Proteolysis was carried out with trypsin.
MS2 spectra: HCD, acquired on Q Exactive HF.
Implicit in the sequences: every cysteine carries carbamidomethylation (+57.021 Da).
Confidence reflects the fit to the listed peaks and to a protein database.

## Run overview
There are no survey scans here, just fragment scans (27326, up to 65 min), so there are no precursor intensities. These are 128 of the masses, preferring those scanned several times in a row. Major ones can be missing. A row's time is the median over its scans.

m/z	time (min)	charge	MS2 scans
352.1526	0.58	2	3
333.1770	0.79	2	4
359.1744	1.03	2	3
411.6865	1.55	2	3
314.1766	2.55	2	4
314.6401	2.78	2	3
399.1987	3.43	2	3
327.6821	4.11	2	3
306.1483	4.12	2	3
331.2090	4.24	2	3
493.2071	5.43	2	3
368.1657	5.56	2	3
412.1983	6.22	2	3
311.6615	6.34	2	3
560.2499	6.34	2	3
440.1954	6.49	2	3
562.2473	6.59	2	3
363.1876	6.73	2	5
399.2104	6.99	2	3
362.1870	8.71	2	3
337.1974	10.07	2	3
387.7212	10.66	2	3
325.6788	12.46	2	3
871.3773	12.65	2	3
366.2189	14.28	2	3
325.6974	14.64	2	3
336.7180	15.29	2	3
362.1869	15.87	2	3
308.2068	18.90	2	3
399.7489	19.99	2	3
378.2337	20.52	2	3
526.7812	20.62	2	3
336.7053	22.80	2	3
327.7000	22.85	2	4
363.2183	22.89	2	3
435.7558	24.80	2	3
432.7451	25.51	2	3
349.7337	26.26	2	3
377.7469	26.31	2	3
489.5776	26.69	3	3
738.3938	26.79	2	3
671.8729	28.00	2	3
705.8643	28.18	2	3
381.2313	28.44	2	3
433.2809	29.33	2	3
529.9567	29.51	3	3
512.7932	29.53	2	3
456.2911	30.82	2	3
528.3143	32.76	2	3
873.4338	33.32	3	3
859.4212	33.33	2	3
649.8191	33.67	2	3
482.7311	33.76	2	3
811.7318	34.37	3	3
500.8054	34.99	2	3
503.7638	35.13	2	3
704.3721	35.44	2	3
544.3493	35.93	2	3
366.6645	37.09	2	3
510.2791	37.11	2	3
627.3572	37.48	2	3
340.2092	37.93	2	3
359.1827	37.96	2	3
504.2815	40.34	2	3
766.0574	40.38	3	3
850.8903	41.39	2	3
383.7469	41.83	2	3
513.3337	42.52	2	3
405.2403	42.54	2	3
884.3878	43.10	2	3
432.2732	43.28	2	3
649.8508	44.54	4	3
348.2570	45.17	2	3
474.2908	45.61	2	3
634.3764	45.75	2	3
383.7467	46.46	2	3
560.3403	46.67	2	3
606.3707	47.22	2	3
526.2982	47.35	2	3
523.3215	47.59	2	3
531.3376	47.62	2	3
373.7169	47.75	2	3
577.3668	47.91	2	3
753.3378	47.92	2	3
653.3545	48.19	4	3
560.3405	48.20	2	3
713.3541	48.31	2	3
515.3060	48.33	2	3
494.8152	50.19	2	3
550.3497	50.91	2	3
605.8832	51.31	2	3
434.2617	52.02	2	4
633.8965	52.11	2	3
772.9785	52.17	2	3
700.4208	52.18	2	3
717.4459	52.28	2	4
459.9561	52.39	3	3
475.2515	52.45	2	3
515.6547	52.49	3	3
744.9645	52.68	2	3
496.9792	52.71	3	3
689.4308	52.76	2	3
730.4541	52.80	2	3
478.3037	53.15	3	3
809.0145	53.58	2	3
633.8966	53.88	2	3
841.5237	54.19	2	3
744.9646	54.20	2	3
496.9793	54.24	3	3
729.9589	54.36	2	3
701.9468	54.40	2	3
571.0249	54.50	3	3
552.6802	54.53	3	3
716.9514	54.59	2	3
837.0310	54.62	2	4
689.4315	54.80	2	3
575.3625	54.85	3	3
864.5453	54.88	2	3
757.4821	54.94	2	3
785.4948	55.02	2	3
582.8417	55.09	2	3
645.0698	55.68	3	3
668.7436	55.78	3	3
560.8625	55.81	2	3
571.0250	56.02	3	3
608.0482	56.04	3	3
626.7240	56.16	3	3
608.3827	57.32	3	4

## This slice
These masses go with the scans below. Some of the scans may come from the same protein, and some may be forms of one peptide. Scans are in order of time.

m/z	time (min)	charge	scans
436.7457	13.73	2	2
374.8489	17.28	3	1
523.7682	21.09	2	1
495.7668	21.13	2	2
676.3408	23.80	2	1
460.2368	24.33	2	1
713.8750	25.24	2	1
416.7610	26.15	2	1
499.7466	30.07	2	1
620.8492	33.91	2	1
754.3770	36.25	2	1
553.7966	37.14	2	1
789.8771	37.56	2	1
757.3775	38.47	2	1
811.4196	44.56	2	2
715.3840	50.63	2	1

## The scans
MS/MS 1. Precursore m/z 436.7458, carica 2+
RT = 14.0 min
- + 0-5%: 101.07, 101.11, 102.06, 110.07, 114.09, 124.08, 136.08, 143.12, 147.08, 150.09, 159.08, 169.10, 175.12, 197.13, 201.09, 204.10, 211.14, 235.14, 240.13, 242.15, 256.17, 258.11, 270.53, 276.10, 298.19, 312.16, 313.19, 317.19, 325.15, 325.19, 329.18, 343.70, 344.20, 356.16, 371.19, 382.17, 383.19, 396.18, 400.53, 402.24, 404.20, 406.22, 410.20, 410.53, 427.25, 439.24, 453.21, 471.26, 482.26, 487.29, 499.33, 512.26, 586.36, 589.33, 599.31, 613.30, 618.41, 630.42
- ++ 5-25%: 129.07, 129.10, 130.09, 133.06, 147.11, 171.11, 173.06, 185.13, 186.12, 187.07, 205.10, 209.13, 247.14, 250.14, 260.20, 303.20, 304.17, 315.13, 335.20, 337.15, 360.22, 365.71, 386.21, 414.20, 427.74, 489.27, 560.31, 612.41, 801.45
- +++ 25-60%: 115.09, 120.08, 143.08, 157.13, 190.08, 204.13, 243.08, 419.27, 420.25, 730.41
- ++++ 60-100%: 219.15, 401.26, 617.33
Fragment matches: y1 +K = 147.11, y2 +G = 204.13, y3 +V = 303.20, y4 +G = 360.22, y5 +E = 489.27, y6 +A = 560.31, y7 +G = 617.33, y8 +L = 730.41, y8²⁺ = 365.71, y9 +A = 801.45, b2 +AA = 143.08, b3 +L = 256.17, b4 +G = 313.19, y1-H2O = 129.10, y1-NH3 = 130.09, y2-H2O = 186.12, y5-H2O = 471.26, y7-H2O = 599.31, a2 = 115.09, prec-H2O²⁺ = 427.74, internal-ALG = 242.15, internal-GAE = 258.11, internal-GAEG = 315.13, internal-LGAE = 371.19, K immonium = 101.11, E immonium = 102.06
Candidates:
#1 AALGAEGVGK, very high, 99%

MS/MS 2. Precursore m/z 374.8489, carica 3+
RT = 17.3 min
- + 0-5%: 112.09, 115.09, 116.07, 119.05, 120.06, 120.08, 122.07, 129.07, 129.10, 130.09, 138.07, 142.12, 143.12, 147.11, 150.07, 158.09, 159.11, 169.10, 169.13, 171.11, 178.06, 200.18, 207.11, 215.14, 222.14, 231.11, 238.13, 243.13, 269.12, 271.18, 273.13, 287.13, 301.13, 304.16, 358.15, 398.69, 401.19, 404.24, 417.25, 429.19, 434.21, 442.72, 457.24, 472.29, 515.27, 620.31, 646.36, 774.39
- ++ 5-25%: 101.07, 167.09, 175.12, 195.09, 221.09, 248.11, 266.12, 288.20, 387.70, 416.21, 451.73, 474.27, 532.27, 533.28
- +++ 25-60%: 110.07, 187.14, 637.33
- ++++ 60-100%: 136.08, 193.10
Fragment matches: y1 +R = 175.12, y2 +E = 304.16, y3 +L = 417.25, y4 +G = 474.27, y5 +Y = 637.33, y6 +H = 774.39, y6²⁺ = 387.70, y7²⁺ +G = 416.21, y8²⁺ +A = 451.73, b2 +GY = 221.09, y1-NH3 = 158.09, y2-NH3 = 287.13, y4-NH3 = 457.24, y5-NH3 = 620.31, y8-H2O²⁺ = 442.72, b8-H2O²⁺ = 401.19, a2 = 193.10, internal-AG-CO = 101.07, internal-AG = 129.07, internal-GL-CO = 143.12, internal-GH-CO = 167.09, internal-GL = 171.11, internal-GH = 195.09, internal-LE-CO = 215.14, internal-LE = 243.13, internal-AGH = 266.12, internal-HY-CO = 273.13, internal-HY = 301.13, internal-GHY = 358.15, internal-YAGH = 429.19, H immonium = 110.07, R-NH3 immonium = 112.09, Y immonium = 136.08
Candidates:
#1 GYAGHYGLER, very high, 99%

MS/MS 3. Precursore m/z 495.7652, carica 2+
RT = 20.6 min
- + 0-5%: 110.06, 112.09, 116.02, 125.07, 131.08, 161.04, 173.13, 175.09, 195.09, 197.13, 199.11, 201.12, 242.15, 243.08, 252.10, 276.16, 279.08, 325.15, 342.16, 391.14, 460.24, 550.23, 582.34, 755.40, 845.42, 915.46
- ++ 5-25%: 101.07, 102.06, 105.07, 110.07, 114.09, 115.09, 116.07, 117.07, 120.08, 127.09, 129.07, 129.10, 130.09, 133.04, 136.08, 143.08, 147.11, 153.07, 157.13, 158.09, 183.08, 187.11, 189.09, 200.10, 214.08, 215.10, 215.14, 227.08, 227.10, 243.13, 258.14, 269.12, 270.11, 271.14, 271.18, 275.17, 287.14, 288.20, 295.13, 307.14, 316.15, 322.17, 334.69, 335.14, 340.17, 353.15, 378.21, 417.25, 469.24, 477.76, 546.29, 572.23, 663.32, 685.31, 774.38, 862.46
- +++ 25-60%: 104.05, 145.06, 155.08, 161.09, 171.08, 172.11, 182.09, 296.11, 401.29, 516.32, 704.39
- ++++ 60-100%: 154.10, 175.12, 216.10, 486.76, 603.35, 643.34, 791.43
Fragment matches: y1 +R = 175.12, y2 +L = 288.20, y3 +L = 401.29, y4 +D = 516.32, y5 +S = 603.35, y6 +T = 704.39, y7 +S = 791.43, y8 +A = 862.46, b2 +QA = 200.10, b3 +S = 287.14, y1-NH3 = 158.09, y2-NH3 = 271.18, b2-H2O = 182.09, b2-NH3 = 183.08, b3-H2O = 269.12, b3-NH3 = 270.11, b6-H2O = 572.23, b7-H2O = 685.31, a1 = 101.07, a2 = 172.11, prec-H2O²⁺ = 486.76, internal-ST-CO = 161.09, internal-ST-H2O = 171.08, internal-ST = 189.09, internal-SDL = 316.15, internal-STSD = 391.14, R-NH3 immonium = 112.09
Candidates:
#1 QASTSDLLR, very high, 99%

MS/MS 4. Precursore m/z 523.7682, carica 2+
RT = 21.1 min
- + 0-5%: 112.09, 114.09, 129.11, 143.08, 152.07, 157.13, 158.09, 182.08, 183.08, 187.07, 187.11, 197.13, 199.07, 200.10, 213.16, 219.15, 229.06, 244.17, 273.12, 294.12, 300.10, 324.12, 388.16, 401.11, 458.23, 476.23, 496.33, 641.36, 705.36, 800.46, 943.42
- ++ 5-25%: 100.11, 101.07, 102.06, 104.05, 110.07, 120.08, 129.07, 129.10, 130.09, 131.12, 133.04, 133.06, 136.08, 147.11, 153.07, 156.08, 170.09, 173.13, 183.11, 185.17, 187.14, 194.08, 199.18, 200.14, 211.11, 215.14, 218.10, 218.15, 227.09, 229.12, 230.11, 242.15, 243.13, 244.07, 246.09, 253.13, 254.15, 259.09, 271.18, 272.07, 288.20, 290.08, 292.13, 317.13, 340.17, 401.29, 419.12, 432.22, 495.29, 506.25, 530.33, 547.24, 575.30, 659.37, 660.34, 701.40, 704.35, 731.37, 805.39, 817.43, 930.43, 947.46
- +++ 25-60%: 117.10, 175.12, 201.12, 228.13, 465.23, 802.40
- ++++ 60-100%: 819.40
Fragment matches: y1 +R = 175.12, y2 +L = 288.20, y3 +I = 401.29, y4 +E = 530.33, y5 +E = 659.37, y6 +C = 819.40, y7 +Q = 947.46, b2 +VQ = 228.13, b3 +C = 388.16, y1-NH3 = 158.09, y2-NH3 = 271.18, y5-H2O = 641.36, y7-NH3 = 930.43, y7-H2O²⁺ = 465.23, b2-NH3 = 211.11, a2 = 200.14, internal-CEE-H2O = 401.11, internal-CEE = 419.12, Q immonium = 101.07, E immonium = 102.06, R-NH3 immonium = 112.09, R immonium = 129.11, C(cam) immonium = 133.04
Candidates:
#1 VQCEEILR, very high, 99%

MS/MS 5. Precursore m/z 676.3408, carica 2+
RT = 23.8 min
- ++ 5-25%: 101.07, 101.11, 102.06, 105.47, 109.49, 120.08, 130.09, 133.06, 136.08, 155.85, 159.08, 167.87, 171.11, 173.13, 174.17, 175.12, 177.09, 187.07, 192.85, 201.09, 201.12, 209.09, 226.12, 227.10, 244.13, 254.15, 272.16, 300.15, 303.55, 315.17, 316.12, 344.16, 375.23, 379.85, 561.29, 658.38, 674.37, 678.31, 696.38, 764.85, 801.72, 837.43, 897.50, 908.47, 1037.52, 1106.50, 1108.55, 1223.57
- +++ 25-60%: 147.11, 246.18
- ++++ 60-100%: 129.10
Fragment matches: y1 +K = 147.11, y2 +V = 246.18, y3 +E = 375.23, y5 +GE = 561.29, y6 +L = 674.37, y7 +Y = 837.43, y8 +A = 908.47, y9 +E = 1037.52, y10 +A = 1108.55, y11 +D = 1223.57, b2 +KD = 244.13, b3 +A = 315.17, b6 +EAY = 678.31, b10 = 1106.50, y1-H2O = 129.10, y1-NH3 = 130.09, b2-H2O = 226.12, b2-NH3 = 227.10, a1 = 101.11, internal-DA-CO = 159.08, internal-LG = 171.11, internal-DA = 187.07, internal-AE = 201.09, internal-LGE = 300.15, internal-DAE = 316.12, E immonium = 102.06, Y immonium = 136.08
Candidates:
#1 KDAEAYLGEEVK, very high, 99%

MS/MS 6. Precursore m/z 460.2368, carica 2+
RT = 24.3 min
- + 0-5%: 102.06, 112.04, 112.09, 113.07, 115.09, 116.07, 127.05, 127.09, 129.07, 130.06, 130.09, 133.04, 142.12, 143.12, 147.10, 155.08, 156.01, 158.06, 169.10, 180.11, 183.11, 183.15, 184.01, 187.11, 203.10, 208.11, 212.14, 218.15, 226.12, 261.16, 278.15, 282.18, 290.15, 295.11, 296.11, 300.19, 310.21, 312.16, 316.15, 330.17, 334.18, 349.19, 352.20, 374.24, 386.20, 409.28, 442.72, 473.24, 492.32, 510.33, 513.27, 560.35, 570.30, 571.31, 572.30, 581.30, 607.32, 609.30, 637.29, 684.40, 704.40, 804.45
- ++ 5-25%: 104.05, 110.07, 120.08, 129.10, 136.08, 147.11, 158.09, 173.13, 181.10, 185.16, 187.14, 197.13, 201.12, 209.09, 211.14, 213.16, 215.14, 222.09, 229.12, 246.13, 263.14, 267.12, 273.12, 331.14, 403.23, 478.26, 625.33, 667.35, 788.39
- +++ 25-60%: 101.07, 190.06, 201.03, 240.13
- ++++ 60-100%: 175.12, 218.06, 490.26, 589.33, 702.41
Fragment matches: y1 +R = 175.12, y2 +D = 290.15, y3 +I = 403.23, y4 +S = 490.26, y5 +V = 589.33, y6 +L = 702.41, b2 +GC = 218.06, b3 +L = 331.14, y1-NH3 = 158.09, y2-NH3 = 273.12, y3-NH3 = 386.20, y4-NH3 = 473.24, y5-NH3 = 572.30, y6-H2O = 684.40, a2 = 190.06, internal-VS-H2O = 169.10, internal-SI-CO = 173.13, internal-SI-H2O = 183.11, internal-LV-CO = 185.16, internal-VS = 187.11, internal-SI = 201.12, internal-LV = 213.16, internal-ID = 229.12, internal-LVS-H2O = 282.18, internal-LVS = 300.19, internal-SID = 316.15, R-NH3 immonium = 112.09, C(cam) immonium = 133.04
Candidates:
#1 GCLVSIDR, very high, 99%

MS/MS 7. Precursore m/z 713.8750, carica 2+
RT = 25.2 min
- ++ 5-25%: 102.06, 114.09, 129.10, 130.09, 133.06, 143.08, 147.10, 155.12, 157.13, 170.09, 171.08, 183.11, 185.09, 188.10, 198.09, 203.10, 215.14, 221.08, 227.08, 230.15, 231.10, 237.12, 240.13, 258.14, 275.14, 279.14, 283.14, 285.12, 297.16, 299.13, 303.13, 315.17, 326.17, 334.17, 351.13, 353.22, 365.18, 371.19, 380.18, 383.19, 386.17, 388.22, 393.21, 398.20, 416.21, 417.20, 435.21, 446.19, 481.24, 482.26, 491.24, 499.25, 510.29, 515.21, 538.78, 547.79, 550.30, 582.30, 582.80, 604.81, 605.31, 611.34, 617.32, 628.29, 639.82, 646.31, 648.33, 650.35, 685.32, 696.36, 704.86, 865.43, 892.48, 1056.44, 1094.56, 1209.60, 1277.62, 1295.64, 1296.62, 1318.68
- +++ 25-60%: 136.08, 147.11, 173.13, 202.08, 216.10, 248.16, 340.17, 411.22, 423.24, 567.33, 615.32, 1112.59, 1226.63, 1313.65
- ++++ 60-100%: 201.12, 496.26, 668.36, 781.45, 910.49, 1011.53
Fragment matches: y1 +K = 147.11, y2 +T = 248.16, y3 +Y = 411.22, y4 +V = 510.29, y5 +T = 611.34, y6 +G = 668.36, y7 +I = 781.45, y8 +E = 910.49, y9 +T = 1011.53, y10 +T = 1112.59, y11 +N = 1226.63, y12 +S = 1313.65, b2 +IS = 201.12, b3 +N = 315.17, b4 +T = 416.21, b6 +TE = 646.31, y1-H2O = 129.10, y1-NH3 = 130.09, y2-H2O = 230.15, y3-H2O = 393.21, y6-H2O = 650.35, y6-NH3²⁺ = 326.17, y8-H2O = 892.48, y10-H2O = 1094.56, y10-H2O²⁺ = 547.79, y11-NH3 = 1209.60, y11-H2O²⁺ = 604.81, y12-H2O = 1295.64, y12-H2O²⁺ = 648.33, b2-H2O = 183.11, b3-H2O = 297.16, b4-H2O = 398.20, b5-H2O = 499.25, b6-H2O = 628.29, a2 = 173.13, a4 = 388.22, internal-TT-H2O = 185.09, internal-NT-CO = 188.10, internal-NT-H2O = 198.09, internal-SN = 202.08, internal-TT = 203.10, internal-NT = 216.10, internal-TE = 231.10, internal-GTV-H2O = 240.13, internal-GTV = 258.14, internal-SNT-H2O = 285.12, internal-SNT = 303.13, internal-NTTE = 446.19, E immonium = 102.06, Y immonium = 136.08, y11-H2O²⁺ iso1 = 605.31
Candidates:
#1 ISNTTEIGTVYTK, very high, 99%

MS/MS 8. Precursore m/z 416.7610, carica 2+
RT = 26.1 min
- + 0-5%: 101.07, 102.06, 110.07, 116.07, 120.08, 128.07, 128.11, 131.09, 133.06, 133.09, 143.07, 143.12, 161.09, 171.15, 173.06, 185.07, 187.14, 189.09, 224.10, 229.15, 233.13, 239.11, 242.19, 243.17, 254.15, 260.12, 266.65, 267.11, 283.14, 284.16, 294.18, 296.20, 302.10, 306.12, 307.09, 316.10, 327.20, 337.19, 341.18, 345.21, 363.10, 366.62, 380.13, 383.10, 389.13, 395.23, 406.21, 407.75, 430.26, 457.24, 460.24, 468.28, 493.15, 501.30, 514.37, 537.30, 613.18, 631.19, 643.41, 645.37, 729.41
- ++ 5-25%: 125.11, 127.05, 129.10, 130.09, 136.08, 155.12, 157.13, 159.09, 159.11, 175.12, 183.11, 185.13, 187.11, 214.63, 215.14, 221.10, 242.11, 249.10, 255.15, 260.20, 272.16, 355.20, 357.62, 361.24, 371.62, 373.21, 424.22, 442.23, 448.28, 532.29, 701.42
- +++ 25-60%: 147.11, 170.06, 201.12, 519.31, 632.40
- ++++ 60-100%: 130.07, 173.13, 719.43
Fragment matches: y1 +K = 147.11, y2 +I = 260.20, y3 +T = 361.24, y4 +S = 448.28, y5 +A = 519.31, y6 +I = 632.40, y7 +S = 719.43, b2 +LS = 201.12, y1-H2O = 129.10, y1-NH3 = 130.09, y2-H2O = 242.19, y2-NH3 = 243.17, y4-H2O = 430.26, y5-H2O = 501.30, y7-H2O = 701.42, b2-H2O = 183.11, b3-H2O = 296.20, a2 = 173.13, internal-IA-CO = 157.13, internal-ST-CO = 161.09, internal-IA = 185.13, internal-TI-CO = 187.14, internal-ST = 189.09, internal-TI = 215.14, internal-AST-H2O = 242.11, internal-SIA-H2O = 254.15, internal-AST = 260.12, internal-SIA = 272.16, internal-IAST = 373.21
Candidates:
#1 LSIASTIK, very high, 99%

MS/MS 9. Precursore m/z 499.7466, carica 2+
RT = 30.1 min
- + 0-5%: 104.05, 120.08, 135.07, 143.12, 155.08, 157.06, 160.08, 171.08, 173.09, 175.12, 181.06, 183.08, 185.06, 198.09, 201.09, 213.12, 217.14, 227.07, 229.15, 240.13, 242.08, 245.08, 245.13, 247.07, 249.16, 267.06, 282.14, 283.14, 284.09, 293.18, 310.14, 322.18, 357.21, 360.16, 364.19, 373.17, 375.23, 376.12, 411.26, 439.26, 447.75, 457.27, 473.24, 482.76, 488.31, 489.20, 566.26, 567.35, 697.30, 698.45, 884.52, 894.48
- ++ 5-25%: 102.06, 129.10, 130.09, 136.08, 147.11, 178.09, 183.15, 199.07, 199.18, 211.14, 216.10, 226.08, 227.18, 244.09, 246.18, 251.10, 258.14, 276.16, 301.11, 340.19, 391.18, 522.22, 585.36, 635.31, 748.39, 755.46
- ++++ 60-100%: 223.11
Fragment matches: y1 +K = 147.11, y2 +E = 276.16, y3 +D = 391.18, y4 +M = 522.22, y5 +I = 635.31, y6 +L = 748.39, b2 +SY = 251.10, b3 +L = 364.19, y1-H2O = 129.10, y1-NH3 = 130.09, y2-H2O = 258.14, y3-H2O = 373.17, a2 = 223.11, internal-LI-CO = 199.18, internal-IM-CO = 217.14, internal-DE-H2O = 227.07, internal-LI = 227.18, internal-DE = 245.08, internal-IM = 245.13, internal-MD = 247.07, internal-IMD = 360.16, internal-MDE = 376.12, internal-LIMD = 473.24, internal-IMDE = 489.20, E immonium = 102.06, M immonium = 104.05, Y immonium = 136.08
Candidates:
#1 SYLIMDEK, very high, 99%

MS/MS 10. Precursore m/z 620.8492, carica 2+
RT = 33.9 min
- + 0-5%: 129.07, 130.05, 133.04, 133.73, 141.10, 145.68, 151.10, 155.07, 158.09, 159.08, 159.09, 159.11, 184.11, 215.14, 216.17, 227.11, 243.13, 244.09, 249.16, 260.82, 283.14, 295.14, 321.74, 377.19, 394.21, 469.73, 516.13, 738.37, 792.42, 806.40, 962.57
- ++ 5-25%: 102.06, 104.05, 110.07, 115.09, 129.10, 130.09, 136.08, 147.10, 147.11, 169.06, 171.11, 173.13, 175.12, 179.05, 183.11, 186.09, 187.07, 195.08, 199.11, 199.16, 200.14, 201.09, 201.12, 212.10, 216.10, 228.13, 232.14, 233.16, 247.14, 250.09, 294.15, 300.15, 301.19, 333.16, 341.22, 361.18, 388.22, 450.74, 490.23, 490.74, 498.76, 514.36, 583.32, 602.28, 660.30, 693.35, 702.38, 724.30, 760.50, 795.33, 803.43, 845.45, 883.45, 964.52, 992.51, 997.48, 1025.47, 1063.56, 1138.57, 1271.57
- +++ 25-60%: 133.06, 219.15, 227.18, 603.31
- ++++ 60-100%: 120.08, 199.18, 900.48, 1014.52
Fragment matches: y1 +R = 175.12, y2 +G = 232.14, y3 +E = 361.18, y4 +E = 490.23, y5 +L = 603.31, y6 +V = 702.38, y7 +T = 803.43, y8 +P = 900.48, y8²⁺ = 450.74, y9 +N = 1014.52, b2 +II = 227.18, b3 +N = 341.22, y1-NH3 = 158.09, y8-NH3 = 883.45, y9-H2O²⁺ = 498.76, a2 = 199.18, E immonium = 102.06
Candidates:
#1 IINPTVLEEGR, very high, 99%

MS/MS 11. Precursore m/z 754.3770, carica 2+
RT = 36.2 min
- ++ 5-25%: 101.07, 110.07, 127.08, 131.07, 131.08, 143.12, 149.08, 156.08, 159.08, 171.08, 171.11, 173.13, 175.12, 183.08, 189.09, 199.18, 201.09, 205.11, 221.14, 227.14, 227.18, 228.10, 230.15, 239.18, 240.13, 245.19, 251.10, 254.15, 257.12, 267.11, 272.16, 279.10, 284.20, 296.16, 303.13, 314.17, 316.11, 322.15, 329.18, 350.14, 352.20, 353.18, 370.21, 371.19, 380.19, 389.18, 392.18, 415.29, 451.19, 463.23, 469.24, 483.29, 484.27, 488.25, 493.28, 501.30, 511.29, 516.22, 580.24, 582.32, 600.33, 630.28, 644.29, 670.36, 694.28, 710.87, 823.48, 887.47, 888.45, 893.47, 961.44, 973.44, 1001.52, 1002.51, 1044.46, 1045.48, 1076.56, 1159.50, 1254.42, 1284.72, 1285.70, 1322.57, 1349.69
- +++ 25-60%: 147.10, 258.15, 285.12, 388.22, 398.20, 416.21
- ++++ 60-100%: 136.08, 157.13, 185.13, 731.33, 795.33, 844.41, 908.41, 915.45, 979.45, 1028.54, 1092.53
Fragment matches: y1 +R = 175.12, y2 +M[Oxidation] = 322.15, y3 +E = 451.19, y4 +E = 580.24, y5 +N = 694.28, y6 +T = 795.33, y7 +L = 908.41, y8 +A = 979.45, y9 +L = 1092.53, b2 +GT = 159.08, b4 +SG = 303.13, b5 +L = 416.21, b7 +LA = 600.33, y5-CH4SO = 630.28, y6-CH4SO = 731.33, y7-CH4SO = 844.41, y8-CH4SO = 915.45, y8-H2O = 961.44, y9-CH4SO = 1028.54, b3-H2O = 228.10, b4-H2O = 285.12, b5-H2O = 398.20, b6-H2O = 511.29, b7-H2O = 582.32, a2 = 131.08, a5 = 388.22, internal-SGL-H2O = 240.13, internal-SGL = 258.15, internal-GLL = 284.20, internal-LTN = 329.18
Candidates:
#1 GTSGLLALTNEEM[Oxidation]R, very high, 99%

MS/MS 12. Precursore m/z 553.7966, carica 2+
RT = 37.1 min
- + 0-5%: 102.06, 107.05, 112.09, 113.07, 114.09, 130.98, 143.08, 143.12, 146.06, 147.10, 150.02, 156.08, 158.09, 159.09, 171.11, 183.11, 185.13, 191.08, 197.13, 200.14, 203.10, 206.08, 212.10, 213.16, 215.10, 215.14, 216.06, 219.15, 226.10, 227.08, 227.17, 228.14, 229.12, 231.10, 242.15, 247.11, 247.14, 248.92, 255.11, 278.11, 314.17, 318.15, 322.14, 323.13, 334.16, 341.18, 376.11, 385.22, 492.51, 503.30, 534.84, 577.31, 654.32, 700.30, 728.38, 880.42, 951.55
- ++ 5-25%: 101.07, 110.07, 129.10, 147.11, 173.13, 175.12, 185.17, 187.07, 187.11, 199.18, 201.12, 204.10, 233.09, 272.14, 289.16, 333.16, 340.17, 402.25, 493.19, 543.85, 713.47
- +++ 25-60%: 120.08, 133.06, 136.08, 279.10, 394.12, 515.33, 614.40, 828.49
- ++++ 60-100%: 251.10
Fragment matches: y1 +R = 175.12, y2 +N = 289.16, y3 +L = 402.25, y4 +I = 515.33, y5 +V = 614.40, y6 +V = 713.47, y7 +D = 828.49, b2 +DY = 279.10, b3 +D = 394.12, b4 +V = 493.19, y1-NH3 = 158.09, y2-NH3 = 272.14, y3-NH3 = 385.22, b3-H2O = 376.11, a2 = 251.10, internal-DV-CO = 187.11, internal-IL-CO = 199.18, internal-LN-CO = 200.14, internal-DV = 215.10, internal-IL = 227.17, internal-LN = 228.14, internal-DVV = 314.17, R-NH3 immonium = 112.09, Y immonium = 136.08
Candidates:
#1 DYDVVILNR, very high, 99%

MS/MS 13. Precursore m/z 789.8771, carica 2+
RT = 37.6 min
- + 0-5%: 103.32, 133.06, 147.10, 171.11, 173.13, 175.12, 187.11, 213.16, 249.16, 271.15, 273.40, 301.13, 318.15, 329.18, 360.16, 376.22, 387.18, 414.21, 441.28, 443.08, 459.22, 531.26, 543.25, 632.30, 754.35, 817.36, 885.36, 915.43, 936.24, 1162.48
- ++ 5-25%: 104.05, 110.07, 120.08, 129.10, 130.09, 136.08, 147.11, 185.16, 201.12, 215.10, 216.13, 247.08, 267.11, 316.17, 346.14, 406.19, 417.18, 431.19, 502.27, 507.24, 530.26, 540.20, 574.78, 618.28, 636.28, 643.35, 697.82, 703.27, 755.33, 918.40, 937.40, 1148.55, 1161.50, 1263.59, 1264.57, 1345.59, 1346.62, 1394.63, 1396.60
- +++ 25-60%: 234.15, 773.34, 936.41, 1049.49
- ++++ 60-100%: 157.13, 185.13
Fragment matches: y1 +K = 147.11, y2 +S = 234.15, y4 +GD = 406.19, y5 +T = 507.24, y6 +E = 636.28, y7 +H = 773.34, y7²⁺ = 387.18, y8 +Y = 936.41, y9 +L = 1049.49, y10 +V = 1148.55, y10²⁺ = 574.78, y11 +D = 1263.59, y11²⁺ = 632.30, y12 +M = 1394.63, y12²⁺ = 697.82, y13²⁺ +I = 754.35, b2 +AI = 185.13, b3 +M = 316.17, b4 +D = 431.19, b5 +V = 530.26, b6 +L = 643.35, y1-H2O = 129.10, y1-NH3 = 130.09, y2-H2O = 216.13, y6-H2O = 618.28, y7-H2O = 755.33, y8-H2O = 918.40, a2 = 157.13, a5 = 502.27, internal-VL-CO = 185.16, internal-DV-CO = 187.11, internal-VL = 213.16, internal-DV = 215.10, internal-MD = 247.08, internal-HE = 267.11, internal-YH = 301.13, internal-MDV = 346.14, internal-IMD = 360.16, internal-VLY = 376.22, internal-LYH = 414.21, internal-IMDV = 459.22, internal-LYHE = 543.25, M immonium = 104.05, H immonium = 110.07, Y immonium = 136.08
Candidates:
#1 AIMDVLYHETGDSK, very high, 99%

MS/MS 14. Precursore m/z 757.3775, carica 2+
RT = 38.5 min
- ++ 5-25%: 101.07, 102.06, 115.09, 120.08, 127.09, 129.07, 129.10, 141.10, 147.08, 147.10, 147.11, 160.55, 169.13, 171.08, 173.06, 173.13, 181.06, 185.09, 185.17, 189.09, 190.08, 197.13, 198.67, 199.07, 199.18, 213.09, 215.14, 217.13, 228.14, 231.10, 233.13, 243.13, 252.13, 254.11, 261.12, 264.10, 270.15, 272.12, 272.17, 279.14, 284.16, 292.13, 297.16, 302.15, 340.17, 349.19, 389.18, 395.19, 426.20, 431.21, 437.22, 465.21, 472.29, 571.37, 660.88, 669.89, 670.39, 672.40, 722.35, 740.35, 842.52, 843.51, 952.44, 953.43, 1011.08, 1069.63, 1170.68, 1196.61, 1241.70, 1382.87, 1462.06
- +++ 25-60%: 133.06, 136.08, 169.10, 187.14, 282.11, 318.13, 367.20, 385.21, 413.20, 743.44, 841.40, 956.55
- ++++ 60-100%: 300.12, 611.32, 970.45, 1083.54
Fragment matches: y1 +K = 147.11, y3 +GY = 367.20, y5 +PF = 611.32, y6 +E = 740.35, y7 +T = 841.40, y8 +E = 970.45, y9 +I = 1083.54, y10 +I = 1196.61, b3 +EST = 318.13, b4 +I = 431.21, y1-H2O = 129.10, y3-H2O = 349.19, y6-H2O = 722.35, y8-H2O = 952.44, y8-NH3 = 953.43, b2-H2O = 199.07, b3-H2O = 300.12, b4-H2O = 413.20, a1 = 102.06, a2 = 189.09, internal-TI-CO = 187.14, internal-TI-H2O = 197.13, internal-ET-H2O = 213.09, internal-TI = 215.14, internal-ET = 231.10, internal-IE = 243.13, internal-PFG = 302.15, internal-PFGY = 465.21, F immonium = 120.08, Y immonium = 136.08
Candidates:
#1 ESTIIETEPFGYK, very high, 99%

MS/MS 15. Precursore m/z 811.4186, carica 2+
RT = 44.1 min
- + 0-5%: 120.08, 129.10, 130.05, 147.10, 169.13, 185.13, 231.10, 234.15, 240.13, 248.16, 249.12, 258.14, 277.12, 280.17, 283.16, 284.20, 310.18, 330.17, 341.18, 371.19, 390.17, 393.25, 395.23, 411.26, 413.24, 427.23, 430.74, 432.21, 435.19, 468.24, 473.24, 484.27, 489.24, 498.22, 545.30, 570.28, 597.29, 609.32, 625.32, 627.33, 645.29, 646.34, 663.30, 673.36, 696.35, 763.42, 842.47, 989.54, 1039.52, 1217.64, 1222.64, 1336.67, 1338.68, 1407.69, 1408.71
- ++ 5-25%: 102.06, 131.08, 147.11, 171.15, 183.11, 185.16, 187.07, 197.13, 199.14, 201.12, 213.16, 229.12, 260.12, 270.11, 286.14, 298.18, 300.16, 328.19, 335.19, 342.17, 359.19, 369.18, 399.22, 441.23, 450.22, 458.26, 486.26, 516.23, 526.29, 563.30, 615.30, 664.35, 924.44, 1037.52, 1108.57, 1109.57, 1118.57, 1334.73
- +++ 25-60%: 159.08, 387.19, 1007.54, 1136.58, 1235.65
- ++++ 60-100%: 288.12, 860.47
Fragment matches: y1 +K = 147.11, y2 +S = 234.15, y3 +T = 335.19, y4 +D = 450.22, y5 +L = 563.30, y6 +T = 664.35, y7 +V = 763.42, y8 +P = 860.47, y8²⁺ = 430.74, y9 +F = 1007.54, y10 +E = 1136.58, y11 +V = 1235.65, y12 +V = 1334.73, b2 +TG = 159.08, b3 +E = 288.12, b4 +V = 387.19, b5 +V = 486.26, b6 +E = 615.30, y1-H2O = 129.10, y4-H2O = 432.21, y5-H2O = 545.30, y6-H2O = 646.34, y8-H2O = 842.47, y9-H2O = 989.54, y10-H2O = 1118.57, y11-H2O = 1217.64, y11-H2O²⁺ = 609.32, b3-H2O = 270.11, b4-H2O = 369.18, b5-H2O = 468.24, b6-H2O = 597.29, a2 = 131.08, a3 = 260.12, a4 = 359.19, a5 = 458.26, internal-PV-CO = 169.13, internal-VV-CO = 171.15, internal-VT-H2O = 183.11, internal-GE = 187.07, internal-PV = 197.13, internal-VV = 199.14, internal-VT = 201.12, internal-EV = 229.12, internal-EF-CO = 249.12, internal-EF = 277.12, internal-PVT-H2O = 280.17, internal-GEV = 286.14, internal-PVT = 298.18, internal-EVV-H2O = 310.18, internal-EVV = 328.19, internal-TLD = 330.17, internal-PVTL = 411.26, internal-VEFP = 473.24, internal-PVTLD = 526.29, internal-PVTLDT = 627.33, E immonium = 102.06, F immonium = 120.08
Candidates:
#1 TGEVVEFPVTLDTSK, very high, 99%
Probably mixed in: VLADIALNNATEFTK, 2+, precursor 810.44. Ions: b2 = 213.16, y2 = 248.16, b3 = 284.20, y3 = 395.23, b4 = 399.22, y5 = 625.32, y6 = 696.35, y8 = 924.44, y10 = 1108.57, y12 = 1336.67

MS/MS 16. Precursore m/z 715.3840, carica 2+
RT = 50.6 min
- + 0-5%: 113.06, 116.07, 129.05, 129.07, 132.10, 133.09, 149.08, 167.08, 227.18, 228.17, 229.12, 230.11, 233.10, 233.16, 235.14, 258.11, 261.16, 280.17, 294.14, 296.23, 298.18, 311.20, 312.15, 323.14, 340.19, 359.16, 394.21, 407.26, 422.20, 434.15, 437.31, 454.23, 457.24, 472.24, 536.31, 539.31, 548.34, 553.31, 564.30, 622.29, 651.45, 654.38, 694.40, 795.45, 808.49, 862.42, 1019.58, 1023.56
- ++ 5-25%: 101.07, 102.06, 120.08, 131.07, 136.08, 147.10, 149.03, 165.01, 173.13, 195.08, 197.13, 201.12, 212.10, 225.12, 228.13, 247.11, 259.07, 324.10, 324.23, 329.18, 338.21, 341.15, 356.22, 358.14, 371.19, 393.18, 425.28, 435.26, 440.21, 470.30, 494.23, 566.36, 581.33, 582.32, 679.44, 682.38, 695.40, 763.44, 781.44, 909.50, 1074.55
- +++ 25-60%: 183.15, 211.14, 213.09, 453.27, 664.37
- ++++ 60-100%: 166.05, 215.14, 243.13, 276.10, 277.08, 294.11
Fragment matches: y1 +M[Oxidation] = 166.05, y2 +Q = 294.11, y3 +V = 393.18, y4 +T = 494.23, y5 +Q = 622.29, y9 = 1074.55, b2 +EL = 243.13, b3 +L = 356.22, b4 +P = 453.27, b5 +L = 566.36, b6 +L = 679.44, b7 +E = 808.49, y2-CH4SO = 230.11, y2-H2O = 276.10, y2-NH3 = 277.08, y3-CH4SO = 329.18, b2-H2O = 225.12, b3-H2O = 338.21, b4-H2O = 435.26, b5-H2O = 548.34, b9-H2O = 1019.58, a1 = 102.06, a2 = 215.14, a4 = 425.28, a6 = 651.45, internal-TV-CO = 173.13, internal-LP-CO = 183.15, internal-TV = 201.12, internal-LP = 211.14, internal-LL = 227.18, internal-VQ = 228.13, internal-EQ = 258.11, internal-LLP = 324.23, internal-EQT-H2O = 341.15, internal-EQT = 359.16, internal-LEQ = 371.19, internal-LLPL = 437.31, internal-QTVQ = 457.24, internal-LEQT = 472.24, internal-PLLEQ = 581.33, internal-PLLEQT = 682.38, Q immonium = 101.07
Candidates:
#1 ELLPLLEQTVQM[Oxidation], very high, 99%

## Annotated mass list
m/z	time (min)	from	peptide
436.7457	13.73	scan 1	AALGAEGVGK
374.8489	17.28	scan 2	GYAGHYGLER
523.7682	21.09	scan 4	VQCEEILR
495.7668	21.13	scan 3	QASTSDLLR
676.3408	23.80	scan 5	KDAEAYLGEEVK
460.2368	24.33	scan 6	GCLVSIDR
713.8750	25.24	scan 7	ISNTTEIGTVYTK
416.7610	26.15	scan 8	LSIASTIK
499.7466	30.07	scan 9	SYLIMDEK
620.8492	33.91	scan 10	IINPTVLEEGR
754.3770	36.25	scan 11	GTSGLLALTNEEM[Oxidation]R
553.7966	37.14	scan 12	DYDVVILNR
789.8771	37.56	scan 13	AIMDVLYHETGDSK
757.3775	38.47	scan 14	ESTIIETEPFGYK
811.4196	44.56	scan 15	TGEVVEFPVTLDTSK
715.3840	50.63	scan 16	ELLPLLEQTVQM[Oxidation]